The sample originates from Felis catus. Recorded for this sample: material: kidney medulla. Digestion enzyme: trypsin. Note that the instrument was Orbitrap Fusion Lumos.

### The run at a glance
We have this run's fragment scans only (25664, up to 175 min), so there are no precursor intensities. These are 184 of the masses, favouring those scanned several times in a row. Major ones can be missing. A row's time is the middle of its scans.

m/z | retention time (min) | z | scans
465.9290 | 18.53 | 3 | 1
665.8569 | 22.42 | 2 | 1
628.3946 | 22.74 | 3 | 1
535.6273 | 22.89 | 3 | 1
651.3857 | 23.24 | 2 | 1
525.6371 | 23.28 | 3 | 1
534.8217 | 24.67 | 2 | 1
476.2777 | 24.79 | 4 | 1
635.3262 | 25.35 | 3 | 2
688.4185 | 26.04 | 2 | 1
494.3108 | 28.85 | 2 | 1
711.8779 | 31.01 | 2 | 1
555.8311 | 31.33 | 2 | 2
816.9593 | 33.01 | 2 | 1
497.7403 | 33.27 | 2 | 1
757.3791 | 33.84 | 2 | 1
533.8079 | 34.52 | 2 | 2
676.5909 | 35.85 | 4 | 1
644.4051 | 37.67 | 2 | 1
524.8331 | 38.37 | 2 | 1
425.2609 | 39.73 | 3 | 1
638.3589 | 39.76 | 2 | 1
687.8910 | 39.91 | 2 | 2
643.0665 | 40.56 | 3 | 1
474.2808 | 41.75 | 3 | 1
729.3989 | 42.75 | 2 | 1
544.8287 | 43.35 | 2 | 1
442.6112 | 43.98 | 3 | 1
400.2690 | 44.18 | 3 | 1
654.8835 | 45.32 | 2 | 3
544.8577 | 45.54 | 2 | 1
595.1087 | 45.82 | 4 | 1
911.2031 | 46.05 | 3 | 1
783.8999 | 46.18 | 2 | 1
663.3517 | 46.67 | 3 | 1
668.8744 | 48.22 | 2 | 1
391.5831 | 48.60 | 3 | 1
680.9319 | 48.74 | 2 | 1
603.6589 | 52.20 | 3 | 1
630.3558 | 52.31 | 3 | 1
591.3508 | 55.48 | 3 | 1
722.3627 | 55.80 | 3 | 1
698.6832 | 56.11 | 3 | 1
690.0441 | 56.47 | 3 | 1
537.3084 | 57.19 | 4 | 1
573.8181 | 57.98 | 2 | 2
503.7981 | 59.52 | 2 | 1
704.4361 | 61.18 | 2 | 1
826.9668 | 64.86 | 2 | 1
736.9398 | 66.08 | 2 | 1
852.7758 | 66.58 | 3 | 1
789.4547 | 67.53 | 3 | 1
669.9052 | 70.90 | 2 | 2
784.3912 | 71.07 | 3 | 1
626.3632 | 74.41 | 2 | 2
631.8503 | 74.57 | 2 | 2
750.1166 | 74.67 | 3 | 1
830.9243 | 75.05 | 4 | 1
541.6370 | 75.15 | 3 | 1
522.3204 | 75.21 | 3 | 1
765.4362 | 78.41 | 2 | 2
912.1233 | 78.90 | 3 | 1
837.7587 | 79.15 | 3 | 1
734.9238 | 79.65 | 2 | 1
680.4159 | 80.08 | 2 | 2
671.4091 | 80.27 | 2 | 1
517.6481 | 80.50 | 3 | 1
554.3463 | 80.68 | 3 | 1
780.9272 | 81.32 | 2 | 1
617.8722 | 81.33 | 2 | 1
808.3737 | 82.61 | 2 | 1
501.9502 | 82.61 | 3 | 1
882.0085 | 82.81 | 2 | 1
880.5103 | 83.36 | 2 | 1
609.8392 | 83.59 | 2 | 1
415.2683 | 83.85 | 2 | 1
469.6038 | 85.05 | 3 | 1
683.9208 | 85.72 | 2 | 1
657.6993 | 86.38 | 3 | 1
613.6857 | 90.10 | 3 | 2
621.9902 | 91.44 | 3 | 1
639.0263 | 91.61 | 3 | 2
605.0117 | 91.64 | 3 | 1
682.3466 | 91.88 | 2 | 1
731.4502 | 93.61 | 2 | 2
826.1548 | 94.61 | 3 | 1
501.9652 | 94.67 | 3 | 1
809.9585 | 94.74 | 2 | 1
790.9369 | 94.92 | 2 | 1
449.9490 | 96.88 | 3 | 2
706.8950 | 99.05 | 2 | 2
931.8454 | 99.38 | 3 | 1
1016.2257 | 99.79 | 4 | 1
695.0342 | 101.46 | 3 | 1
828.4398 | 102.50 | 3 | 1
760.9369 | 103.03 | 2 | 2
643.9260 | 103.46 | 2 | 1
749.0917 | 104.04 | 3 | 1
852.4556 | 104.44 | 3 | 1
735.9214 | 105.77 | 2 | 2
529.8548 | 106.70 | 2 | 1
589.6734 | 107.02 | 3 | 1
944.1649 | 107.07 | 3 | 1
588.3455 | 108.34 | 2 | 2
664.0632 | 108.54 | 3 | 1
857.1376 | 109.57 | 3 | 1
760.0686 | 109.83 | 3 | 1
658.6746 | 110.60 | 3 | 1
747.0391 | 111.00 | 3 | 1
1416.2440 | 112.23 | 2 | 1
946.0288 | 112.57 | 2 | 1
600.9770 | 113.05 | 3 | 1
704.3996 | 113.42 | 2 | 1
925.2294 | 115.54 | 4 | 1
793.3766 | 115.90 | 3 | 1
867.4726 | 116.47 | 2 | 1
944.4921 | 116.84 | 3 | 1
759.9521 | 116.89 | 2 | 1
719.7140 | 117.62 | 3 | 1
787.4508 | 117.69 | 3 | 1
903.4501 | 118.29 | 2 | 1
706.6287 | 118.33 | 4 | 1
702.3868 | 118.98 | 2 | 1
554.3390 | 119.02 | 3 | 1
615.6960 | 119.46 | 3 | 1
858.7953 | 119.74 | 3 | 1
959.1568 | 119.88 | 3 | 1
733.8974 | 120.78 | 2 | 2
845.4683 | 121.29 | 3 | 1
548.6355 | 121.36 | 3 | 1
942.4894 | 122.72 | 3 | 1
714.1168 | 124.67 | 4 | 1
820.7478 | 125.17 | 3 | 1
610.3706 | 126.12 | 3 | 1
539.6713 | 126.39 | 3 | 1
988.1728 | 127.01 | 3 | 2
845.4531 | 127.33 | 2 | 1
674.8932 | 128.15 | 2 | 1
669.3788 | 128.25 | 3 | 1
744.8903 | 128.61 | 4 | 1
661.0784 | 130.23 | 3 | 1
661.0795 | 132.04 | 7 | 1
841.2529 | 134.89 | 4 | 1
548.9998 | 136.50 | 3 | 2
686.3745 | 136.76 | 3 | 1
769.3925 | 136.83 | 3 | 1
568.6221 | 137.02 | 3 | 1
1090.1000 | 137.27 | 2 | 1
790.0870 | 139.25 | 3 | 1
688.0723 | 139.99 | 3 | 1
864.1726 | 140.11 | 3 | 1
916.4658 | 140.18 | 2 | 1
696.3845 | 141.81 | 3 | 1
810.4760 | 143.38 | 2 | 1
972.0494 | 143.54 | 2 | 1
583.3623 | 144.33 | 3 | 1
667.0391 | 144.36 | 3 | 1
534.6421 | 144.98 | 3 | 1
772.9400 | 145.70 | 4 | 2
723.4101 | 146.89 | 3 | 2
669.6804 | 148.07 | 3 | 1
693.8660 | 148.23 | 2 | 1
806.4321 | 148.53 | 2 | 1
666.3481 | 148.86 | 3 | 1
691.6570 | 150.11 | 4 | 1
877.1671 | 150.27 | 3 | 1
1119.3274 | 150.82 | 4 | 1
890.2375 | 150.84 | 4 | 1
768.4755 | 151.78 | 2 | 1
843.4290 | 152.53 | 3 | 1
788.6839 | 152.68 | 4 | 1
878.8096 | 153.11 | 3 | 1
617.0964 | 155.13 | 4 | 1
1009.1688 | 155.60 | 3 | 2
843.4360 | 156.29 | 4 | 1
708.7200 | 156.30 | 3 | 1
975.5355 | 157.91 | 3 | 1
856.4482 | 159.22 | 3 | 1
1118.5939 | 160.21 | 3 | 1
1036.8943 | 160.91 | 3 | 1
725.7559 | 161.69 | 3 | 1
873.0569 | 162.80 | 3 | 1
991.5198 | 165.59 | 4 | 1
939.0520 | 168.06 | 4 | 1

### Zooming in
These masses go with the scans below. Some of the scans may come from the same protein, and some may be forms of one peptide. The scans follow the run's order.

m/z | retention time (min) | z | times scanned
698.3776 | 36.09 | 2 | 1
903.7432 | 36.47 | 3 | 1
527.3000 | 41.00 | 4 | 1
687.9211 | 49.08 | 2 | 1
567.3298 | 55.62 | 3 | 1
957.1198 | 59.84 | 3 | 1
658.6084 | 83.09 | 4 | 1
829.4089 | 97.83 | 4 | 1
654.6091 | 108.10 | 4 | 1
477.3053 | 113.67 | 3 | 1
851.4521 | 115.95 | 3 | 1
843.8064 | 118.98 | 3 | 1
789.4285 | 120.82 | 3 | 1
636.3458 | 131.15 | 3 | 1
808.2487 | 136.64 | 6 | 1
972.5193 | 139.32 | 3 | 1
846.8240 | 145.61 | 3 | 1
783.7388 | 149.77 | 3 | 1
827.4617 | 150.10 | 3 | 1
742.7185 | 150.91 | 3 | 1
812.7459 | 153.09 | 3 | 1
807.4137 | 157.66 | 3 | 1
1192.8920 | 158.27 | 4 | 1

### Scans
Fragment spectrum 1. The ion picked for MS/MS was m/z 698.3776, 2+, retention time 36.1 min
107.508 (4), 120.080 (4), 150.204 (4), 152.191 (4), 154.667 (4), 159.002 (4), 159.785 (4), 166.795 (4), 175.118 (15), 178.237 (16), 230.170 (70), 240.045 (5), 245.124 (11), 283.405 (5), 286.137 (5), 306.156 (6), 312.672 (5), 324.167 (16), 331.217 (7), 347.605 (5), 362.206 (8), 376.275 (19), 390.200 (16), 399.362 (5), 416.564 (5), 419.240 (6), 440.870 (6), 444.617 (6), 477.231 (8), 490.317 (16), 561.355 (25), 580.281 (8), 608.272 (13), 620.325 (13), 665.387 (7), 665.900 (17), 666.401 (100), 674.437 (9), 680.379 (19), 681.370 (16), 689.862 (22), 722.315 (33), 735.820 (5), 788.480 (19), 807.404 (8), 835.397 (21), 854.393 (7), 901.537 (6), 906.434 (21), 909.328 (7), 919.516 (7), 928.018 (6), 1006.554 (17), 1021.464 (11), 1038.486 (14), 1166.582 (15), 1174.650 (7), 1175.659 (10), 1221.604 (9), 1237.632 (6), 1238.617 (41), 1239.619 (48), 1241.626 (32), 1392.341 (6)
Peak labels: {"376.28": "y1", "490.32": "y2", "561.36": "y3", "674.44": "y4", "788.48": "y5", "919.52": "y6", "1006.55": "y7", "390.20": "b1", "477.23": "b2", "608.27": "b3", "722.32": "b4", "835.40": "b5", "906.43": "b6", "362.21": "a1", "580.28": "a3", "807.40": "a5", "689.86": "p-NH3²⁺", "230.17": "cleaved tag"}
Call: (tmt)-C(cam)SMNLANK(tmt)
How sure: 0.99

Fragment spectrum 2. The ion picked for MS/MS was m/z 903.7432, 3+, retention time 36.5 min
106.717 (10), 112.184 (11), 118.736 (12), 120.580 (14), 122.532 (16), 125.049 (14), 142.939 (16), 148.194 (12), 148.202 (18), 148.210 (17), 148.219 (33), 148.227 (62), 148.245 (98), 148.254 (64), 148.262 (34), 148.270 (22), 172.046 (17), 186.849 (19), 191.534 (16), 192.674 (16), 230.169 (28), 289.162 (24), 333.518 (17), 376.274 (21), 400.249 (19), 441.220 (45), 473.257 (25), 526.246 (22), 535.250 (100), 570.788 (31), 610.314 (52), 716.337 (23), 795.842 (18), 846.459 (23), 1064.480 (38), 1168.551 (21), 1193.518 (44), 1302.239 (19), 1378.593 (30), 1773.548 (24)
Peak labels: {"289.16": "y2", "716.34": "y7", "1064.48": "y11", "1193.52": "y12", "1378.59": "y14", "473.26": "b2", "610.31": "b3", "441.22": "b6²⁺", "535.25": "b8²⁺", "526.25": "b8-H2O²⁺", "230.17": "cleaved tag"}
Call: (tmt)-QDHPSSMGVYGQESGGFSGPGENR
How sure: 0.90

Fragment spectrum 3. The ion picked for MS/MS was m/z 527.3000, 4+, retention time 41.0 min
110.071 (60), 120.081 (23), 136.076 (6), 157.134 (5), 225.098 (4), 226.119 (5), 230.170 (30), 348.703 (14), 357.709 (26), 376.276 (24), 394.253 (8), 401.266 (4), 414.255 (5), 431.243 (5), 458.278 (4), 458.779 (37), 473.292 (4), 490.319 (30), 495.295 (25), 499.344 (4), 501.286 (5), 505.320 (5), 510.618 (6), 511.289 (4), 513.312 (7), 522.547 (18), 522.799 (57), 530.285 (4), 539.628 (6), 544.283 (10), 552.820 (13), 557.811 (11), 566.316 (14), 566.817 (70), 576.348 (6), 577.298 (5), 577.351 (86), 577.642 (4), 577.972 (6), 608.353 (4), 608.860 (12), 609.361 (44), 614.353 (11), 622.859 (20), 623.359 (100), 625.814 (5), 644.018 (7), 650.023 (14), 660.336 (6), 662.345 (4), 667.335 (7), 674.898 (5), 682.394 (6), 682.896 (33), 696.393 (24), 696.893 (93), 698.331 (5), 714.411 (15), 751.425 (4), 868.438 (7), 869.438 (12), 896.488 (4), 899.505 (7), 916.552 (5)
Peak labels: {"376.28": "y1", "490.32": "y2", "577.35": "y3", "714.41": "y4", "357.71": "y4²⁺", "431.24": "y5²⁺", "401.27": "b3²⁺", "916.55": "b4", "458.78": "b4²⁺", "566.82": "b6²⁺", "623.36": "b7²⁺", "696.89": "b8²⁺", "510.62": "b9³⁺", "539.63": "b10³⁺", "577.64": "b11³⁺", "473.29": "y2-NH3", "696.39": "y4-H2O", "348.70": "y4-H2O²⁺", "557.81": "b6-H2O²⁺", "614.35": "b7-H2O²⁺", "522.80": "p-H2O⁴⁺", "225.10": "internal HS", "110.07": "Imm-H", "120.08": "Imm-F", "230.17": "cleaved tag", "577.97": "b11³⁺ iso1"}
Call: (tmt)-DVK(tmt)DESLFHSNK(tmt)
How sure: 0.99

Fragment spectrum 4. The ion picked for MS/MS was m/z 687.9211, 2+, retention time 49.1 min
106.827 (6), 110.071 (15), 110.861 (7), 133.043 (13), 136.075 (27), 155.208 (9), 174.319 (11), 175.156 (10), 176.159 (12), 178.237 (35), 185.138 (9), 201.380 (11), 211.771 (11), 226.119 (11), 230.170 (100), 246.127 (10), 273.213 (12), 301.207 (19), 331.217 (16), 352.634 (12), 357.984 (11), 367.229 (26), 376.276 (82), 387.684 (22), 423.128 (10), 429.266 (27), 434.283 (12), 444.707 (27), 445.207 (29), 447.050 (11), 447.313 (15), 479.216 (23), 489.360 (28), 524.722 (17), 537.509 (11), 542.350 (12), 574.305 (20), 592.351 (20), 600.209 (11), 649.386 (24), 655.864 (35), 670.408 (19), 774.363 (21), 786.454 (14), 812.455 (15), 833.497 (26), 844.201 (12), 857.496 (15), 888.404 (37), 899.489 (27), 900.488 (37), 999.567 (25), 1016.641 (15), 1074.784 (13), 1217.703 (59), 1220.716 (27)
Peak labels: {"376.28": "y1", "592.35": "y3", "833.50": "y6", "301.21": "b1", "429.27": "b2", "542.35": "b3", "670.41": "b5", "999.57": "b8", "273.21": "a1", "230.17": "cleaved tag"}
Call: (tmt)-AQLGAISEK(tmt)
How sure: 0.95

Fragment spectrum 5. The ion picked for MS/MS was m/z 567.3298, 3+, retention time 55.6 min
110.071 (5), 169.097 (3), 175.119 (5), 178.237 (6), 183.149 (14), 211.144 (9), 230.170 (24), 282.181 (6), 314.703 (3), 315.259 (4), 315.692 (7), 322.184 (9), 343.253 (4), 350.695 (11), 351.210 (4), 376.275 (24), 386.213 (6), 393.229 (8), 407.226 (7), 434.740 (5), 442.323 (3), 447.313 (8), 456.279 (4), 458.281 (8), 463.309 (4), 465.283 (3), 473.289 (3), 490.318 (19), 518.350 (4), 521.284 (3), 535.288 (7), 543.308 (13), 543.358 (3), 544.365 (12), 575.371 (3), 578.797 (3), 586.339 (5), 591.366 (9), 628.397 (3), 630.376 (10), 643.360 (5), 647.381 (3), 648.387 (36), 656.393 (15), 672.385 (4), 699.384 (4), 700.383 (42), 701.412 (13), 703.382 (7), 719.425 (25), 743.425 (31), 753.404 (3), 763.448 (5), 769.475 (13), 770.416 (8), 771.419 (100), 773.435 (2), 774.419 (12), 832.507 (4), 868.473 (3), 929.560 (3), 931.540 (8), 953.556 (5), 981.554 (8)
Peak labels: {"376.28": "y1", "490.32": "y2", "591.37": "y3", "648.39": "y4", "719.43": "y5", "832.51": "y6", "929.56": "y7", "465.28": "y7²⁺", "343.25": "b1", "458.28": "b2", "586.34": "b3", "643.36": "b4", "700.38": "b5", "771.42": "b6", "868.47": "b7", "981.55": "b8", "473.29": "y2-NH3", "630.38": "y4-H2O", "315.69": "y4-H2O²⁺", "701.41": "y5-H2O", "351.21": "y5-H2O²⁺", "456.28": "y7-H2O²⁺", "753.40": "b6-H2O", "315.26": "a1", "672.39": "a5", "743.43": "a6", "953.56": "a8", "169.10": "internal AP", "183.15": "internal PL-CO", "211.14": "internal PL", "282.18": "internal APL", "230.17": "cleaved tag"}
Call: (tmt)-LDQGGAPLAGTNK(tmt)
How sure: 0.99

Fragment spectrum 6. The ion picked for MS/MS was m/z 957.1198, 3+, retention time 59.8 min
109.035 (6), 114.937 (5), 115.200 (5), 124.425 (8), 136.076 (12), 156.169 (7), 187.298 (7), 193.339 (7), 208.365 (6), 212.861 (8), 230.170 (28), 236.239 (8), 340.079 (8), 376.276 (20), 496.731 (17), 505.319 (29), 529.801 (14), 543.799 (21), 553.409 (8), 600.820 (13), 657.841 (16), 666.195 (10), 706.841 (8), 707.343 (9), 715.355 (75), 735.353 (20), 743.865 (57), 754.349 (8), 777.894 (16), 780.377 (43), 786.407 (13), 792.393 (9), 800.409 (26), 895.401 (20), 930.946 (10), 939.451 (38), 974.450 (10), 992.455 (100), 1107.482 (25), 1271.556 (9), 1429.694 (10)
Peak labels: {"376.28": "y1", "505.32": "y2", "780.38": "y4", "895.40": "y5", "992.46": "y6", "496.73": "y6²⁺", "1107.48": "y7", "543.80": "b8²⁺", "600.82": "b9²⁺", "657.84": "b10²⁺", "1429.69": "b11", "715.36": "b11²⁺", "743.87": "b12²⁺", "800.41": "b13²⁺", "939.45": "b15²⁺", "974.45": "y6-H2O", "706.84": "b11-NH3²⁺", "735.35": "b12-NH3²⁺", "930.95": "b15-NH3²⁺", "136.08": "Imm-Y", "230.17": "cleaved tag", "707.34": "b11-NH3²⁺ iso1"}
Call: (tmt)-ARPEGAFQNNDGLYDPDC(cam)DEK(tmt)
How sure: 0.99

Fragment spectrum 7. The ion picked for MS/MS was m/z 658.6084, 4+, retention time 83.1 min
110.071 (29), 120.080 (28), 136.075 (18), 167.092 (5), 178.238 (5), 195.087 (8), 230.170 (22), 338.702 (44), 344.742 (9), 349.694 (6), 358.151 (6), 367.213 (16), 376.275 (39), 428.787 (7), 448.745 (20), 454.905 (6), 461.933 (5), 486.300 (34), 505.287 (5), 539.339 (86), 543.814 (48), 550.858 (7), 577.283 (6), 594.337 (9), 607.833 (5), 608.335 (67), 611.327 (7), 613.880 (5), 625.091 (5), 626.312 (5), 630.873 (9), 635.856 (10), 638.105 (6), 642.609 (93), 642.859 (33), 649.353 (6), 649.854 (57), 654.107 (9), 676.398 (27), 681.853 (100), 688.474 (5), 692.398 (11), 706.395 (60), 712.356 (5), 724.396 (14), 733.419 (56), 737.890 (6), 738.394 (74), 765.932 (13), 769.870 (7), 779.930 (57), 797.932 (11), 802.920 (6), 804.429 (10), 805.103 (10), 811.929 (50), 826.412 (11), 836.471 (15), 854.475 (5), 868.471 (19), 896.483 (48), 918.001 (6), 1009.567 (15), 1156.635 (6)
Peak labels: {"376.28": "y1", "539.34": "y2", "676.40": "y3", "338.70": "y3²⁺", "733.42": "y4", "367.21": "y4²⁺", "896.48": "y5", "448.75": "y5²⁺", "1009.57": "y6", "505.29": "y6²⁺", "1156.64": "y7", "688.47": "b2", "344.74": "b2²⁺", "428.79": "b4²⁺", "486.30": "b5²⁺", "543.81": "b6²⁺", "608.34": "b7²⁺", "681.85": "b8²⁺", "738.39": "b9²⁺", "811.93": "b10²⁺", "868.47": "b11²⁺", "802.92": "b10-H2O²⁺", "642.61": "p-CH4SO⁴⁺", "654.11": "p-H2O⁴⁺", "167.09": "internal GH-CO", "195.09": "internal GH", "358.15": "internal YGH", "110.07": "Imm-H", "120.08": "Imm-F", "136.08": "Imm-Y", "230.17": "cleaved tag", "642.86": "p-CH4SO⁴⁺ iso1"}
Call: (tmt)-TK(tmt)PADDEM(ox)LFIYGHYK(tmt)
How sure: 0.99

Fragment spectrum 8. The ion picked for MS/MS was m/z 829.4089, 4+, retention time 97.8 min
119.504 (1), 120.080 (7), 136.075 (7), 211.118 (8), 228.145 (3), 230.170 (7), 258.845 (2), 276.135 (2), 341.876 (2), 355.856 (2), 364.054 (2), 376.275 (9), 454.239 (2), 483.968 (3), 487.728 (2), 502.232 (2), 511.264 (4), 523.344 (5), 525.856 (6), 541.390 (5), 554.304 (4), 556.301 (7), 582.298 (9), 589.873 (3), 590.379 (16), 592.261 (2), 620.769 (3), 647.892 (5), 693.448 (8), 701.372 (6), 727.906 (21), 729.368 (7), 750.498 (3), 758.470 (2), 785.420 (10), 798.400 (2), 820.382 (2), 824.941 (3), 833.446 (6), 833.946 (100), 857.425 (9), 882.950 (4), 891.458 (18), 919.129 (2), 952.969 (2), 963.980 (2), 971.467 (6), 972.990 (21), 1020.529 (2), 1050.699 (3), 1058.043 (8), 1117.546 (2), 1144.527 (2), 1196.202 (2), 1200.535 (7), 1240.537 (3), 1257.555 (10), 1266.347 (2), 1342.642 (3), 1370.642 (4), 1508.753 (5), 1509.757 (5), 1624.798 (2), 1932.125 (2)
Peak labels: {"376.28": "y1", "523.34": "y2", "693.45": "y4", "1050.70": "y5", "525.86": "y5²⁺", "590.38": "y6²⁺", "647.89": "y7²⁺", "727.91": "y8²⁺", "785.42": "y9²⁺", "833.95": "y10²⁺", "556.30": "y10³⁺", "891.46": "y11²⁺", "972.99": "y12²⁺", "1058.04": "y14²⁺", "228.15": "b2", "454.24": "b4", "511.26": "b5", "582.30": "b6", "729.37": "b7", "857.43": "b8", "971.47": "b9", "1200.54": "b11", "1257.56": "b12", "1370.64": "b13", "824.94": "y10-H2O²⁺", "882.95": "y11-NH3²⁺", "963.98": "y12-H2O²⁺", "1020.53": "y13-H2O²⁺", "211.12": "b2-NH3", "592.26": "b11-NH3²⁺", "1240.54": "b12-NH3", "620.77": "b12-NH3²⁺", "554.30": "a6", "701.37": "a7", "1342.64": "a13", "276.14": "internal FQ", "502.23": "internal PEGAF", "120.08": "Imm-F", "136.08": "Imm-Y", "230.17": "cleaved tag"}
Call: ARPEGAFQNNDGLYDPDC(cam)DEK(tmt)GLFK(tmt)
How sure: 0.99

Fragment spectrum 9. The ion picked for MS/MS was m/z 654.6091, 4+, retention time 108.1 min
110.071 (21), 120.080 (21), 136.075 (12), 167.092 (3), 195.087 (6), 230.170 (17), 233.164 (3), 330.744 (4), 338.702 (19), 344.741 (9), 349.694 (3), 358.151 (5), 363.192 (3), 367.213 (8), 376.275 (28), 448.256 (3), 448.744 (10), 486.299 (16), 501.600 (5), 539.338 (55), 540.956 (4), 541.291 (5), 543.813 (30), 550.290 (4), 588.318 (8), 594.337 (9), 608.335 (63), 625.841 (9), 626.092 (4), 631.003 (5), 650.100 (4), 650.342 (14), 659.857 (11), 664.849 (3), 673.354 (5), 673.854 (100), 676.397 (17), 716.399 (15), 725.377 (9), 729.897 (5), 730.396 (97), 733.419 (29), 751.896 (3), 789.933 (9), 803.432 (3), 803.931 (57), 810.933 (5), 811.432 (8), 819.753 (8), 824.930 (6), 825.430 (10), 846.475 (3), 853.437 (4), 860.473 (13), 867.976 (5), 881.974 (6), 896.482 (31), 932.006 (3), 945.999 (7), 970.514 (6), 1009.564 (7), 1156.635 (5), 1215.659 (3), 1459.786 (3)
Compared with scan 7, the neutral mass is about 16.00 Da lighter. The peaks in common include scan 7's y3, y3²⁺, y4, y4²⁺, y5, y5²⁺, y6 and y7. Moved by the same mass, divided by the ion's charge: that scan's b8²⁺ to 673.85, b9²⁺ to 730.40, b10²⁺ to 803.93, b11²⁺ to 860.47.
Peak labels: {"376.28": "y1", "539.34": "y2", "676.40": "y3", "338.70": "y3²⁺", "733.42": "y4", "367.21": "y4²⁺", "896.48": "y5", "448.74": "y5²⁺", "1009.56": "y6", "1156.64": "y7", "344.74": "b2²⁺", "486.30": "b5²⁺", "543.81": "b6²⁺", "1215.66": "b7", "608.34": "b7²⁺", "673.85": "b8²⁺", "1459.79": "b9", "730.40": "b9²⁺", "803.93": "b10²⁺", "860.47": "b11²⁺", "970.51": "b13²⁺", "664.85": "b8-H2O²⁺", "650.10": "p-H2O⁴⁺", "167.09": "internal GH-CO", "195.09": "internal GH", "358.15": "internal YGH", "110.07": "Imm-H", "120.08": "Imm-F", "136.08": "Imm-Y", "230.17": "cleaved tag"}
Call: (tmt)-TK(tmt)PADDEMLFIYGHYK(tmt)
How sure: 0.99

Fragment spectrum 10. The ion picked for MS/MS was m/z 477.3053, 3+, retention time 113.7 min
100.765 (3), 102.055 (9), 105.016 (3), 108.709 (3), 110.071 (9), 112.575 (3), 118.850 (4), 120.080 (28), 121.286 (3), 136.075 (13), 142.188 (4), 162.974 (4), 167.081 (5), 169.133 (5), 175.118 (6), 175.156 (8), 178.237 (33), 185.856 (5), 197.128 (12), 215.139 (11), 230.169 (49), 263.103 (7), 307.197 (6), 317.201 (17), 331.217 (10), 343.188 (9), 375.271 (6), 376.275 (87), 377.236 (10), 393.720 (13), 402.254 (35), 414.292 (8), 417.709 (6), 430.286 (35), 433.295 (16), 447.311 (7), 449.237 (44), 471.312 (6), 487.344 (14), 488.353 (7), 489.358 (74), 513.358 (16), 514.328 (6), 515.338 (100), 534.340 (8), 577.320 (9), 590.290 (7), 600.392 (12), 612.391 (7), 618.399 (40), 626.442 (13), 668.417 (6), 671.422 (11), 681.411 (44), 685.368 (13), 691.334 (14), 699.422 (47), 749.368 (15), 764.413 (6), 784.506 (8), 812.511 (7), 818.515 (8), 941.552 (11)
Peak labels: {"376.28": "y1", "489.36": "y2", "618.40": "y3", "818.52": "y5", "331.22": "b1", "402.25": "b2", "515.34": "b3", "612.39": "b4", "699.42": "b5", "812.51": "b6", "941.55": "b7", "600.39": "y3-H2O", "681.41": "b5-H2O", "487.34": "a3", "784.51": "a6", "102.06": "Imm-E", "230.17": "cleaved tag"}
Call: (tmt)-TALPSLELK(tmt)
How sure: 0.99

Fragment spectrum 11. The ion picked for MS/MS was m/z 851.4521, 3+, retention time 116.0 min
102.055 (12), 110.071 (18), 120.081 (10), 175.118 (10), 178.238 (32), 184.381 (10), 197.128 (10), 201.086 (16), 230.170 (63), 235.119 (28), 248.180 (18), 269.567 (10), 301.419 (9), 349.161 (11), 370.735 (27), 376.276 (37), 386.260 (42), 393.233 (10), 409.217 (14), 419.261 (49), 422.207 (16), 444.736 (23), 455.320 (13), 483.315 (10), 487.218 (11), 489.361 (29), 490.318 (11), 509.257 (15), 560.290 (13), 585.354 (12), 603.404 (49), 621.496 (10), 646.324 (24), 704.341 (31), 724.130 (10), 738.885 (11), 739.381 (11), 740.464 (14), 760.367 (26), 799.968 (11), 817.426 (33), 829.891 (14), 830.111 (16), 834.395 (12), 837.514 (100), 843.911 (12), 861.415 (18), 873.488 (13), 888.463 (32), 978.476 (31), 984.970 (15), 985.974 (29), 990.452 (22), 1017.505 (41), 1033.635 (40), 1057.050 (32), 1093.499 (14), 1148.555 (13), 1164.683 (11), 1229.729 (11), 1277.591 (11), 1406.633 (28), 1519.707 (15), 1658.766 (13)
Peak labels: {"376.28": "y1", "489.36": "y2", "603.40": "y3", "740.46": "y4", "370.74": "y4²⁺", "837.51": "y5", "419.26": "y5²⁺", "1033.64": "y7", "560.29": "b3", "704.34": "b5", "817.43": "b6", "888.46": "b7", "1017.51": "b8", "1148.56": "b9", "1277.59": "b10", "1406.63": "b11", "1519.71": "b12", "197.13": "internal PV", "201.09": "internal AE", "235.12": "internal PH", "349.16": "internal PHN", "102.06": "Imm-E", "110.07": "Imm-H", "230.17": "cleaved tag"}
Call: (tmt)-SQDSGIAEMEELPVPHNIK(tmt)
How sure: 0.99

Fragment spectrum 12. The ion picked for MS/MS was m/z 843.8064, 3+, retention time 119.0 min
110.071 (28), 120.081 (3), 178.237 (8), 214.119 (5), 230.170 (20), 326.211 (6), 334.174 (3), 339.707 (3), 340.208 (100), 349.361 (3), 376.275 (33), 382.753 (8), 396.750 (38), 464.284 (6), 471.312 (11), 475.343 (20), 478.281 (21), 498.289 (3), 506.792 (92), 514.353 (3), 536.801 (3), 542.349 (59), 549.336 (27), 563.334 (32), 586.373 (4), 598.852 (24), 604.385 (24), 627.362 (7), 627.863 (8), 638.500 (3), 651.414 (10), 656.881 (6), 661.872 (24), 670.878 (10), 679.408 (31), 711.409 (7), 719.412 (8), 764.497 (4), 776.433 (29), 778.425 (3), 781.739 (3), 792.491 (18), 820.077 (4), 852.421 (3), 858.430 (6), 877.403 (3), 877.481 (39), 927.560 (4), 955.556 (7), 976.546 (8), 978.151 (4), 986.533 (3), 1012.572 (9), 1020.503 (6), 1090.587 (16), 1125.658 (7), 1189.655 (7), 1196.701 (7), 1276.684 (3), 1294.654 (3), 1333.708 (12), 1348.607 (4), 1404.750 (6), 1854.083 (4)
Peak labels: {"376.28": "y1", "475.34": "y2", "604.39": "y3", "719.41": "y4", "776.43": "y5", "877.48": "y6", "976.55": "y7", "1090.59": "y8", "1189.66": "y9", "1276.68": "y10", "1333.71": "y11", "1404.75": "y12", "471.31": "b3", "542.35": "b4", "679.41": "b5", "340.21": "b5²⁺", "792.49": "b6", "396.75": "b6²⁺", "955.56": "b7", "478.28": "b7²⁺", "1012.57": "b8", "506.79": "b8²⁺", "1125.66": "b9", "563.33": "b9²⁺", "1196.70": "b10", "598.85": "b10²⁺", "627.36": "b11²⁺", "670.88": "b12²⁺", "586.37": "y3-H2O", "661.87": "b12-H2O²⁺", "711.41": "b13-H2O²⁺", "514.35": "a4", "651.41": "a5", "764.50": "a6", "927.56": "a7", "214.12": "internal VN", "334.17": "internal LYG", "110.07": "Imm-H", "230.17": "cleaved tag", "627.86": "b11²⁺ iso1"}
Call: (tmt)-AGLAHLYGIAGSVNVTGDEVK(tmt)
How sure: 0.99

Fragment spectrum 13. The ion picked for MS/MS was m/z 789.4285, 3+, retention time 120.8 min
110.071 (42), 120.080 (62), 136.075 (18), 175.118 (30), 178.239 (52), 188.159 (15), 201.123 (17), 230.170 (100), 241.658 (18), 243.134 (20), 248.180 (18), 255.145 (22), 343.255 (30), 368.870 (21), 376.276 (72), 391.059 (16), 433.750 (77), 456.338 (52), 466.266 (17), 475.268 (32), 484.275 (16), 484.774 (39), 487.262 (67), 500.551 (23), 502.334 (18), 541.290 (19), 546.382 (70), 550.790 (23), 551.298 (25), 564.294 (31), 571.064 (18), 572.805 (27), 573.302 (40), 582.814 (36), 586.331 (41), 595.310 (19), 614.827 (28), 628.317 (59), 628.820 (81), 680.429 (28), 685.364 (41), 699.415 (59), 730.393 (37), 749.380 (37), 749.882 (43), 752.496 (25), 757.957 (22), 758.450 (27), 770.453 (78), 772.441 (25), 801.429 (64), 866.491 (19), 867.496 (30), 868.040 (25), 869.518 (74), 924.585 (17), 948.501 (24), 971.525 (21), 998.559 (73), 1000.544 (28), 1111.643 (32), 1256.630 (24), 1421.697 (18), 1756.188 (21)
Peak labels: {"175.12": "y1", "487.26": "y5", "586.33": "y6", "699.42": "y7", "770.45": "y8", "869.52": "y9", "998.56": "y10", "1111.64": "y11", "343.26": "b1", "456.34": "b2", "680.43": "b4", "866.49": "b6", "433.75": "b6²⁺", "484.28": "b7²⁺", "564.29": "b8²⁺", "628.32": "b9²⁺", "749.38": "b11²⁺", "255.15": "y2-NH3", "475.27": "b7-H2O²⁺", "110.07": "Imm-H", "230.17": "cleaved tag", "628.82": "b9²⁺ iso1", "749.88": "b11²⁺ iso1"}
Call: (tmt)-LLHSADTC(cam)QLEVALVGASPR
How sure: 0.99

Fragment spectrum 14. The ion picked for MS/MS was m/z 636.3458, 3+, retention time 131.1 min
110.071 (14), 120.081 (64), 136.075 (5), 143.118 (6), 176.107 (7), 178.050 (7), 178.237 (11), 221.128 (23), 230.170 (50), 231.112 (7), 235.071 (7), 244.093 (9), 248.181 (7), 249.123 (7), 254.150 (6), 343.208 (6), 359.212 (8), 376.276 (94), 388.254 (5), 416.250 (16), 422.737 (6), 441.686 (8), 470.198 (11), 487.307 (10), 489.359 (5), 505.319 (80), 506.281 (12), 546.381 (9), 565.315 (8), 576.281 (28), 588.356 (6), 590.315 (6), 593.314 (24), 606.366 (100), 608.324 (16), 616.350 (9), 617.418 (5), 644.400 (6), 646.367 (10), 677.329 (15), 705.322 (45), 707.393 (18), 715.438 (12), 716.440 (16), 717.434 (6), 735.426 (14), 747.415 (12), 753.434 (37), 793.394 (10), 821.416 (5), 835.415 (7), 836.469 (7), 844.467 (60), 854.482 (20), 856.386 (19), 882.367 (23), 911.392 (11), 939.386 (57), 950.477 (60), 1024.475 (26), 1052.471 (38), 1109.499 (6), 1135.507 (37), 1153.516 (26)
Peak labels: {"343.21": "y3", "646.37": "y6", "747.42": "y7", "844.47": "y8", "422.74": "y8²⁺", "608.32": "b4", "707.39": "b5", "950.48": "b8", "416.25": "b2-H2O", "590.32": "b4-H2O", "244.09": "internal AGD", "120.08": "Imm-F", "230.17": "cleaved tag"}
Call: (tmt)-FGSSVAGDIPTGFVAPR
How sure: 0.99

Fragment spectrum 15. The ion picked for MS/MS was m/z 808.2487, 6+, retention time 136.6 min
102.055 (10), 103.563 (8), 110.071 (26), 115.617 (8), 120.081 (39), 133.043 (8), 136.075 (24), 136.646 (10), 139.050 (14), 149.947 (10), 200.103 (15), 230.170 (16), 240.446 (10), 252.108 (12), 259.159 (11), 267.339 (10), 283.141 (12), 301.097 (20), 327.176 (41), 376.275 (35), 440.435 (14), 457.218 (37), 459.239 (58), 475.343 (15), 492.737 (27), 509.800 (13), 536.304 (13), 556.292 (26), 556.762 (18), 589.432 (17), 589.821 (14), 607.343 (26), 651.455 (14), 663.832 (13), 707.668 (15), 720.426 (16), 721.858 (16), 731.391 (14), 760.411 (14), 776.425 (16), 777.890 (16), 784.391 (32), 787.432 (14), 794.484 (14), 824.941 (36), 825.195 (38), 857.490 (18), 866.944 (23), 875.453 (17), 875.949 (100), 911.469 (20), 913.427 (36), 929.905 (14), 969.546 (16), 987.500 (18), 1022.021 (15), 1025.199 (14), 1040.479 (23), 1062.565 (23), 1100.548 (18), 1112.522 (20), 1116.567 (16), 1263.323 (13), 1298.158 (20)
Peak labels: nothing assigned
Call: no peptide assigned

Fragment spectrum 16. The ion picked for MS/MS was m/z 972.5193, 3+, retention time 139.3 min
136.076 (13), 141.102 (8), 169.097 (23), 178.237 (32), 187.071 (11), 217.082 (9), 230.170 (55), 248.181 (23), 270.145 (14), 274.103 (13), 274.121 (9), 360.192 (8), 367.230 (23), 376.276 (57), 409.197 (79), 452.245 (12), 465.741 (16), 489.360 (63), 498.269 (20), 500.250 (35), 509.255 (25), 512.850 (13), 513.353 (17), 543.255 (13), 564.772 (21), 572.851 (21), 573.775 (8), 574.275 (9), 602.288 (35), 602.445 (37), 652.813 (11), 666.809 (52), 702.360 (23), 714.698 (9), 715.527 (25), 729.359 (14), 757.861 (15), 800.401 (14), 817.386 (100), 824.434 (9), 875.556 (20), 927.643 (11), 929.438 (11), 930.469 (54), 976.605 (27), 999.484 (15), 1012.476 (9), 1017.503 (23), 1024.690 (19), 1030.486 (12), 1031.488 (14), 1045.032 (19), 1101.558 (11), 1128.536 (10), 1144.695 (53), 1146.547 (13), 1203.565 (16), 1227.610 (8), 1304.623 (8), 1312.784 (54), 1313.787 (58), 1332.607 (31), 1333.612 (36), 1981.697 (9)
Peak labels: {"376.28": "y1", "489.36": "y2", "602.45": "y3", "715.53": "y4", "875.56": "y5", "976.61": "y6", "1144.70": "y8", "572.85": "y8²⁺", "1312.78": "y10", "367.23": "b1", "498.27": "b2", "702.36": "b4", "817.39": "b5", "409.20": "b5²⁺", "930.47": "b6", "465.74": "b6²⁺", "1017.50": "b7", "509.26": "b7²⁺", "1146.55": "b8", "573.78": "b8²⁺", "1203.57": "b9", "602.29": "b9²⁺", "1332.61": "b10", "666.81": "b10²⁺", "999.48": "b7-H2O", "500.25": "b7-H2O²⁺", "1128.54": "b8-H2O", "564.77": "b8-H2O²⁺", "757.86": "b12-H2O²⁺", "141.10": "internal AP-CO", "169.10": "internal AP", "187.07": "internal EG", "217.08": "internal SE", "270.15": "internal TAP", "274.10": "internal SEG", "274.12": "internal C(cam)L", "543.26": "internal PATC(cam)L", "230.17": "cleaved tag", "574.28": "b8²⁺ iso1", "1313.79": "y10 iso1", "1333.61": "b10 iso1"}
Call: (tmt)-HMGFDISEGEVTAPAPATC(cam)LILK(tmt)
How sure: 0.99

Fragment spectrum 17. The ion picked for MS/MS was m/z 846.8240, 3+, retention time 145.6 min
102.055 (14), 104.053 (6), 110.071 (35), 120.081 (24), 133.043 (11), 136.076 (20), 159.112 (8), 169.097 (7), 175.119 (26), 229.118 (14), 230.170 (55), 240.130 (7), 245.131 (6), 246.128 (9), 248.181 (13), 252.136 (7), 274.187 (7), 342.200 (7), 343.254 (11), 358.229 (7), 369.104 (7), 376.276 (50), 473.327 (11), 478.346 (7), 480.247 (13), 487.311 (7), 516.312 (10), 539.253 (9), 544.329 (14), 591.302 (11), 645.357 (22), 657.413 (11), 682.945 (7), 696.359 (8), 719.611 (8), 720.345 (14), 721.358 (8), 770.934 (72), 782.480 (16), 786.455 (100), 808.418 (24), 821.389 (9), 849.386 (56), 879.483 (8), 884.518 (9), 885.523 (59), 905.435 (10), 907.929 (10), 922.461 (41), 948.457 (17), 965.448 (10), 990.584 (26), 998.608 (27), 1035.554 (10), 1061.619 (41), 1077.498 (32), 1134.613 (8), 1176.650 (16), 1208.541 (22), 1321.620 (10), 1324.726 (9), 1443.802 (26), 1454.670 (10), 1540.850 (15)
Peak labels: {"175.12": "y1", "990.58": "y8", "1061.62": "y9", "1176.65": "y10", "1443.80": "y13", "1540.85": "y14", "770.93": "y14²⁺", "358.23": "b1", "544.33": "b3", "657.41": "b4", "786.46": "b5", "885.52": "b6", "998.61": "b7", "169.10": "internal AP", "229.12": "internal EV", "252.14": "internal PPG", "342.20": "internal LEV", "480.25": "internal PPGLD", "102.06": "Imm-E", "110.07": "Imm-H", "230.17": "cleaved tag"}
Call: (tmt)-QVSLEVIPPGLDAPQNLLHIR
How sure: 0.99

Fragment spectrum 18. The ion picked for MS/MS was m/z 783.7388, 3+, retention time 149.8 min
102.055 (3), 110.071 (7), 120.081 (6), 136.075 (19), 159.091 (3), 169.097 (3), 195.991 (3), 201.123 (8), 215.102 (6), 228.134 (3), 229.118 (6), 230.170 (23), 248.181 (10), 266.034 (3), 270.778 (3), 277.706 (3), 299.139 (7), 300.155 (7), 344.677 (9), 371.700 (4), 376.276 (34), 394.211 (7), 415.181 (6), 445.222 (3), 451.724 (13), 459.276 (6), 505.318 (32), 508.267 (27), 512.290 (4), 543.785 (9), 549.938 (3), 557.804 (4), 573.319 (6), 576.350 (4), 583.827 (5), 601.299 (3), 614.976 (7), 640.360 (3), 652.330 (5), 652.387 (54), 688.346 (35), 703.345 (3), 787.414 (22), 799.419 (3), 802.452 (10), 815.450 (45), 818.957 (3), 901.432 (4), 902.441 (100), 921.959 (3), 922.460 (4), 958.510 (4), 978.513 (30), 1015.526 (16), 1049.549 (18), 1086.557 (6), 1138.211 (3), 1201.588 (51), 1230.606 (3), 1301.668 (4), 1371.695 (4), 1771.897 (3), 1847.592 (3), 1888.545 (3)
Peak labels: {"376.28": "y1", "505.32": "y2", "652.39": "y3", "815.45": "y4", "978.51": "y5", "1049.55": "y6", "459.28": "b2", "573.32": "b3", "688.35": "b4", "787.41": "b5", "902.44": "b6", "1015.53": "b7", "1086.56": "b8", "1201.59": "b9", "1371.70": "b11", "201.12": "internal DI-CO", "215.10": "internal DV", "229.12": "internal DI", "300.16": "internal DIA", "415.18": "internal DIAD", "102.06": "Imm-E", "120.08": "Imm-F", "136.08": "Imm-Y", "230.17": "cleaved tag"}
Call: (tmt)-TQNDVDIADVAYYFEK(tmt)
How sure: 0.99

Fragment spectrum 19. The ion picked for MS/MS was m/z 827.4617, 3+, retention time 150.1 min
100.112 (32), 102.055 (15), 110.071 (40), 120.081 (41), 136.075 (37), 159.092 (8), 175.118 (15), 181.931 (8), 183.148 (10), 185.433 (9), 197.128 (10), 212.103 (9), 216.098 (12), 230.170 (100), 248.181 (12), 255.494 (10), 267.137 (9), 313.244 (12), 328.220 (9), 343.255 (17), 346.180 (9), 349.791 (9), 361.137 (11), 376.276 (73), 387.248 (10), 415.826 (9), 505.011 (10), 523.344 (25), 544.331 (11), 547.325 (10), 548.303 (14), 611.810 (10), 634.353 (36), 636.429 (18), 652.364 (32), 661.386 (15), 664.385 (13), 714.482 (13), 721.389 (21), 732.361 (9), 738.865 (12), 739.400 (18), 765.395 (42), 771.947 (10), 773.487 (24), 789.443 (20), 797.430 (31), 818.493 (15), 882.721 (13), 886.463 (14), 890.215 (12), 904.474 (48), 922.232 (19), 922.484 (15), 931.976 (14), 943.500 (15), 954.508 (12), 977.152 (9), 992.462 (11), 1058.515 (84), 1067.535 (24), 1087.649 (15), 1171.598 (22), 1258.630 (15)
Peak labels: {"376.28": "y1", "523.34": "y2", "636.43": "y3", "773.49": "y4", "387.25": "y4²⁺", "1087.65": "y7", "544.33": "y7²⁺", "548.30": "b3", "661.39": "b4", "789.44": "b5", "904.47": "b6", "1067.54": "b7", "886.46": "b6-H2O", "110.07": "Imm-H", "120.08": "Imm-F", "136.08": "Imm-Y", "230.17": "cleaved tag"}
Call: (tmt)-GFNLQDYLNVTNVHLFK(tmt)
How sure: 0.99

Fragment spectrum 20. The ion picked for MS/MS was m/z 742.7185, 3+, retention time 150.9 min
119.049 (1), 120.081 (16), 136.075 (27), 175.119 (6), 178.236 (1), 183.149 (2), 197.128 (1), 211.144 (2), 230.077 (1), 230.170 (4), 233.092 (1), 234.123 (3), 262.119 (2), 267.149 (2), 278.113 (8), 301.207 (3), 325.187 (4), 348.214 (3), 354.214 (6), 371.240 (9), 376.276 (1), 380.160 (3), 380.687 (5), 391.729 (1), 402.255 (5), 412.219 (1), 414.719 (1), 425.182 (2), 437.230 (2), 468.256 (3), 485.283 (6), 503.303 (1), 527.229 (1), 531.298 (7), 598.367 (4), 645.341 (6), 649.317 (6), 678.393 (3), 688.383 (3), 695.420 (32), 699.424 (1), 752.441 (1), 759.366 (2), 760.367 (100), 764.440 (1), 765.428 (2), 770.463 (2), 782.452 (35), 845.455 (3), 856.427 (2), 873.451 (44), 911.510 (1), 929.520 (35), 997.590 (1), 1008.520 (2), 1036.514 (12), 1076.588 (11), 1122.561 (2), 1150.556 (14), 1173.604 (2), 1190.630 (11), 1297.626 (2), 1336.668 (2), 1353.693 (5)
Peak labels: {"175.12": "y1", "371.24": "y3", "485.28": "y4", "598.37": "y5", "695.42": "y6", "348.21": "y6²⁺", "782.45": "y7", "391.73": "y7²⁺", "929.52": "y8", "1076.59": "y9", "1190.63": "y10", "1353.69": "y11", "301.21": "b1", "402.26": "b2", "531.30": "b3", "645.34": "b4", "760.37": "b5", "873.45": "b6", "1036.51": "b7", "1150.56": "b8", "1297.63": "b9", "354.21": "y3-NH3", "468.26": "y4-NH3", "678.39": "y6-NH3", "764.44": "y7-H2O", "765.43": "y7-NH3", "911.51": "y8-H2O", "1173.60": "y10-NH3", "1336.67": "y11-NH3", "856.43": "b6-NH3", "503.30": "a3", "845.46": "a6", "1008.52": "a7", "1122.56": "a8", "183.15": "internal PL-CO", "197.13": "internal PV", "211.14": "internal PL", "230.08": "internal ND", "234.12": "internal NF-CO", "262.12": "internal NF", "278.11": "internal YN", "325.19": "internal PLN", "412.22": "internal SPLN", "425.18": "internal YNF", "120.08": "Imm-F", "136.08": "Imm-Y", "230.17": "cleaved tag"}
Call: (tmt)-ATENDIYNFFSPLNPVR
How sure: 0.99

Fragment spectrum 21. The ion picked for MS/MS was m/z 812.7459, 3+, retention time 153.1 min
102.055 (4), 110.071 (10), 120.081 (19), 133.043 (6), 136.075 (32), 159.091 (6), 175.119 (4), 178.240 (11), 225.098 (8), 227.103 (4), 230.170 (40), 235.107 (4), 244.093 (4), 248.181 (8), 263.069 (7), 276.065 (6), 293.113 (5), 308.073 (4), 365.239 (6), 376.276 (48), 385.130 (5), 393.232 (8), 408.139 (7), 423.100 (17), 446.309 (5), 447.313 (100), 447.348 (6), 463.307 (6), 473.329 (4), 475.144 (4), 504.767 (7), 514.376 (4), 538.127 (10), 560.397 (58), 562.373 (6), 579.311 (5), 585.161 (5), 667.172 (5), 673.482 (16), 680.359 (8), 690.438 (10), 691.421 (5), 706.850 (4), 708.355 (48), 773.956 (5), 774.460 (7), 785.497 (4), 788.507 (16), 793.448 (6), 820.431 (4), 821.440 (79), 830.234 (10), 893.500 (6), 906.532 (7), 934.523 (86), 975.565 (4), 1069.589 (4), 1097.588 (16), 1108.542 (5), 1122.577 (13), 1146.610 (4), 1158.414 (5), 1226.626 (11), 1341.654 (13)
Peak labels: {"376.28": "y1", "447.31": "y2", "560.40": "y3", "673.48": "y4", "788.51": "y5", "393.23": "b1", "579.31": "b2", "708.36": "b3", "821.44": "b4", "934.52": "b5", "1097.59": "b6", "1226.63": "b7", "1341.65": "b8", "1146.61": "y8-CH4SO", "365.24": "a1", "680.36": "a3", "793.45": "a4", "906.53": "a5", "1069.59": "a6", "263.07": "internal M(ox)D", "276.07": "internal DC(cam)", "293.11": "internal YE", "308.07": "internal C(cam)M(ox)", "408.14": "internal YED", "423.10": "internal DC(cam)M(ox)", "538.13": "internal DC(cam)M(ox)D", "102.06": "Imm-E", "133.04": "Imm-C(cam)", "136.08": "Imm-Y", "159.09": "Imm-W", "230.17": "cleaved tag"}
Call: (tmt)-YWELIYEDC(cam)M(ox)DLIAK(tmt)
How sure: 0.99

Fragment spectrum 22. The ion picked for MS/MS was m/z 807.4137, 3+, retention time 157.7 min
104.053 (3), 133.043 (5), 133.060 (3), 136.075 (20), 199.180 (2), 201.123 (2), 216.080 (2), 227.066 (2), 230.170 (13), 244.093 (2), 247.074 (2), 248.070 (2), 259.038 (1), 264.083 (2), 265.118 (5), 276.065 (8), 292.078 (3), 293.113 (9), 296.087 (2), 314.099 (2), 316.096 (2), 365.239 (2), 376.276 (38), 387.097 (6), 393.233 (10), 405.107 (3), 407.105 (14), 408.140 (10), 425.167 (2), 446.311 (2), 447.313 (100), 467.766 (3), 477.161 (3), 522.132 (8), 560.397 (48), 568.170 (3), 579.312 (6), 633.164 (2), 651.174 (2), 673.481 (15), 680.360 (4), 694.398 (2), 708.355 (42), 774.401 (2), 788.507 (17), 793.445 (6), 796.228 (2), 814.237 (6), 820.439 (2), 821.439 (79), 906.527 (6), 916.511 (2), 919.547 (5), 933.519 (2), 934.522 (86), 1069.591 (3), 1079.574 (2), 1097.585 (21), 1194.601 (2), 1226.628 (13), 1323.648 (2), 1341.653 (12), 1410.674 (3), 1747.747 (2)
Relative to scan 21, this peptide measures about 16.00 Da lighter. The peaks in common include that scan's b6, b7, b8, y1, y2, y3, y4 and y5.
Peak labels: {"376.28": "y1", "447.31": "y2", "560.40": "y3", "673.48": "y4", "788.51": "y5", "919.55": "y6", "1079.57": "y7", "1194.60": "y8", "1323.65": "y9", "393.23": "b1", "579.31": "b2", "708.36": "b3", "821.44": "b4", "934.52": "b5", "1097.59": "b6", "1226.63": "b7", "1341.65": "b8", "1747.75": "b11", "916.51": "b5-H2O", "365.24": "a1", "680.36": "a3", "793.45": "a4", "906.53": "a5", "1069.59": "a6", "247.07": "internal MD", "248.07": "internal DC(cam)-CO", "264.08": "internal C(cam)M-CO", "265.12": "internal YE-CO", "276.07": "internal DC(cam)", "292.08": "internal C(cam)M", "293.11": "internal YE", "387.10": "internal EDC(cam)-H2O", "405.11": "internal EDC(cam)", "407.11": "internal DC(cam)M", "408.14": "internal YED", "522.13": "internal DC(cam)MD", "568.17": "internal YEDC(cam)", "104.05": "Imm-M", "133.04": "Imm-C(cam)", "136.08": "Imm-Y", "230.17": "cleaved tag"}
Call: (tmt)-YWELIYEDC(cam)MDLIAK(tmt)
How sure: 0.99

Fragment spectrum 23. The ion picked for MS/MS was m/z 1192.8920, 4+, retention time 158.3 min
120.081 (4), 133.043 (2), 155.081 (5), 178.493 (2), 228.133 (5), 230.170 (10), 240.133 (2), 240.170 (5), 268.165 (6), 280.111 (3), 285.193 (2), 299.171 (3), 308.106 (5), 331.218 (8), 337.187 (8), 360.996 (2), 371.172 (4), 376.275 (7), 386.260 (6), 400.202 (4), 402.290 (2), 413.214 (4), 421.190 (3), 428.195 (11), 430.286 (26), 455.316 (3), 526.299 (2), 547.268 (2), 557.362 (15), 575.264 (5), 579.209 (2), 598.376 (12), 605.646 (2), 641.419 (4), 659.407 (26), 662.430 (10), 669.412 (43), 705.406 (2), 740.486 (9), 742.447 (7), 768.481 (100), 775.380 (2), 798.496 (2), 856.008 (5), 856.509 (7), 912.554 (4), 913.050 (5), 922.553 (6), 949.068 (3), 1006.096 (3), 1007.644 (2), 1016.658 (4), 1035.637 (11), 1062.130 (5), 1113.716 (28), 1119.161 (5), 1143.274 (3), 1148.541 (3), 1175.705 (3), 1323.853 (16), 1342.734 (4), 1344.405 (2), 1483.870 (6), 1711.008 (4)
Peak labels: {"376.28": "y1", "659.41": "y3", "1016.66": "y4", "1113.72": "y5", "557.36": "y5²⁺", "1323.85": "y7", "662.43": "y7²⁺", "742.45": "y8²⁺", "1711.01": "y10", "856.01": "y10²⁺", "912.55": "y11²⁺", "331.22": "b1", "430.29": "b2", "598.38": "b4", "669.41": "b5", "768.48": "b6", "922.55": "b8", "1035.64": "b9", "1342.73": "b11", "402.29": "a2", "641.42": "a5", "740.49": "a6", "1007.64": "a9", "155.08": "internal PG", "228.13": "internal LN", "240.13": "internal PAA", "268.17": "internal VPA", "280.11": "internal C(cam)F-CO", "299.17": "internal LNA", "308.11": "internal C(cam)F", "371.17": "internal LC(cam)P", "413.21": "internal NLNA", "421.19": "internal IC(cam)F", "428.20": "internal PGIC(cam)", "455.32": "internal PK(tmt)", "575.26": "internal PGIC(cam)F", "120.08": "Imm-F", "133.04": "Imm-C(cam)", "230.17": "cleaved tag", "856.51": "y10²⁺ iso1", "913.05": "y11²⁺ iso1"}
Call: (tmt)-TVPAAVPGIC(cam)FLSGGMSEEDATLNLNAINLC(cam)PLPK(tmt)PWK(tmt)
How sure: 0.90

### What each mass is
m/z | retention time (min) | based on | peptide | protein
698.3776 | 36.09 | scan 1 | (tmt)-C(cam)SMNLANK(tmt) | FHL1
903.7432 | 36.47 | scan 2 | (tmt)-QDHPSSMGVYGQESGGFSGPGENR | EWSR1
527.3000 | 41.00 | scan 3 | (tmt)-DVK(tmt)DESLFHSNK(tmt) | EPCAM
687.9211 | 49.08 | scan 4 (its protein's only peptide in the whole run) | (tmt)-AQLGAISEK(tmt) | EARS2 (rests on one peptide)
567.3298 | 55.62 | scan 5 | (tmt)-LDQGGAPLAGTNK(tmt) | ALDOB
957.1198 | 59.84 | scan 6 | (tmt)-ARPEGAFQNNDGLYDPDC(cam)DEK(tmt) | EPCAM
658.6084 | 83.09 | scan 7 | (tmt)-TK(tmt)PADDEM(ox)LFIYGHYK(tmt) | REEP5
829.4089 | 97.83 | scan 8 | ARPEGAFQNNDGLYDPDC(cam)DEK(tmt)GLFK(tmt) | EPCAM
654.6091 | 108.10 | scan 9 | (tmt)-TK(tmt)PADDEMLFIYGHYK(tmt) | REEP5
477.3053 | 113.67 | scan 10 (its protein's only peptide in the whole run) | (tmt)-TALPSLELK(tmt) | DMAC2L (rests on one peptide)
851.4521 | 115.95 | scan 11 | (tmt)-SQDSGIAEMEELPVPHNIK(tmt) | PHYHIPL
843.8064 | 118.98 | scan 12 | (tmt)-AGLAHLYGIAGSVNVTGDEVK(tmt) | FBP2
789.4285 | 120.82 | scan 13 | (tmt)-LLHSADTC(cam)QLEVALVGASPR | GLMP
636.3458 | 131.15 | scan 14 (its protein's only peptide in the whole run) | (tmt)-FGSSVAGDIPTGFVAPR | SLC26A1 (rests on one peptide)
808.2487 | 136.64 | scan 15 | unknown | -
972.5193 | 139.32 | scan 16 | (tmt)-HMGFDISEGEVTAPAPATC(cam)LILK(tmt) | LHPP
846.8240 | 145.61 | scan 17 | (tmt)-QVSLEVIPPGLDAPQNLLHIR | GLMP
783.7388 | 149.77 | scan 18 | (tmt)-TQNDVDIADVAYYFEK(tmt) | EPCAM
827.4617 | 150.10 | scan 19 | (tmt)-GFNLQDYLNVTNVHLFK(tmt) | F13A1
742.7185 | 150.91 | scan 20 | (tmt)-ATENDIYNFFSPLNPVR | HNRNPF
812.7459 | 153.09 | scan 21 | (tmt)-YWELIYEDC(cam)M(ox)DLIAK(tmt) | Citrate synthase (A0ABI7ZYG6)
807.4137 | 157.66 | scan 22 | (tmt)-YWELIYEDC(cam)MDLIAK(tmt) | Citrate synthase (A0ABI7ZYG6)
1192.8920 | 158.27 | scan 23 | (tmt)-TVPAAVPGIC(cam)FLSGGMSEEDATLNLNAINLC(cam)PLPK(tmt)PWK(tmt) | ALDOB

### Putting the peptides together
- Scans 3, 6, 8 and 18: 4 peptides of Epithelial cell adhesion molecule (EPCAM, A0ABI7X5K1). These scans cover residues 82-106 and 203-230 of its 314 residues.
- Scans 5 and 23: 2 peptides of Fructose-bisphosphate aldolase (ALDOB, A0ABI7WN22). These scans cover residues 137-149 and 288-325 of its 392 residues.
- Scans 13 and 17: 2 peptides of Glycosylated lysosomal membrane protein (GLMP, A0ABI7XEX1). These scans cover residues 40-60 and 142-161 of its 338 residues.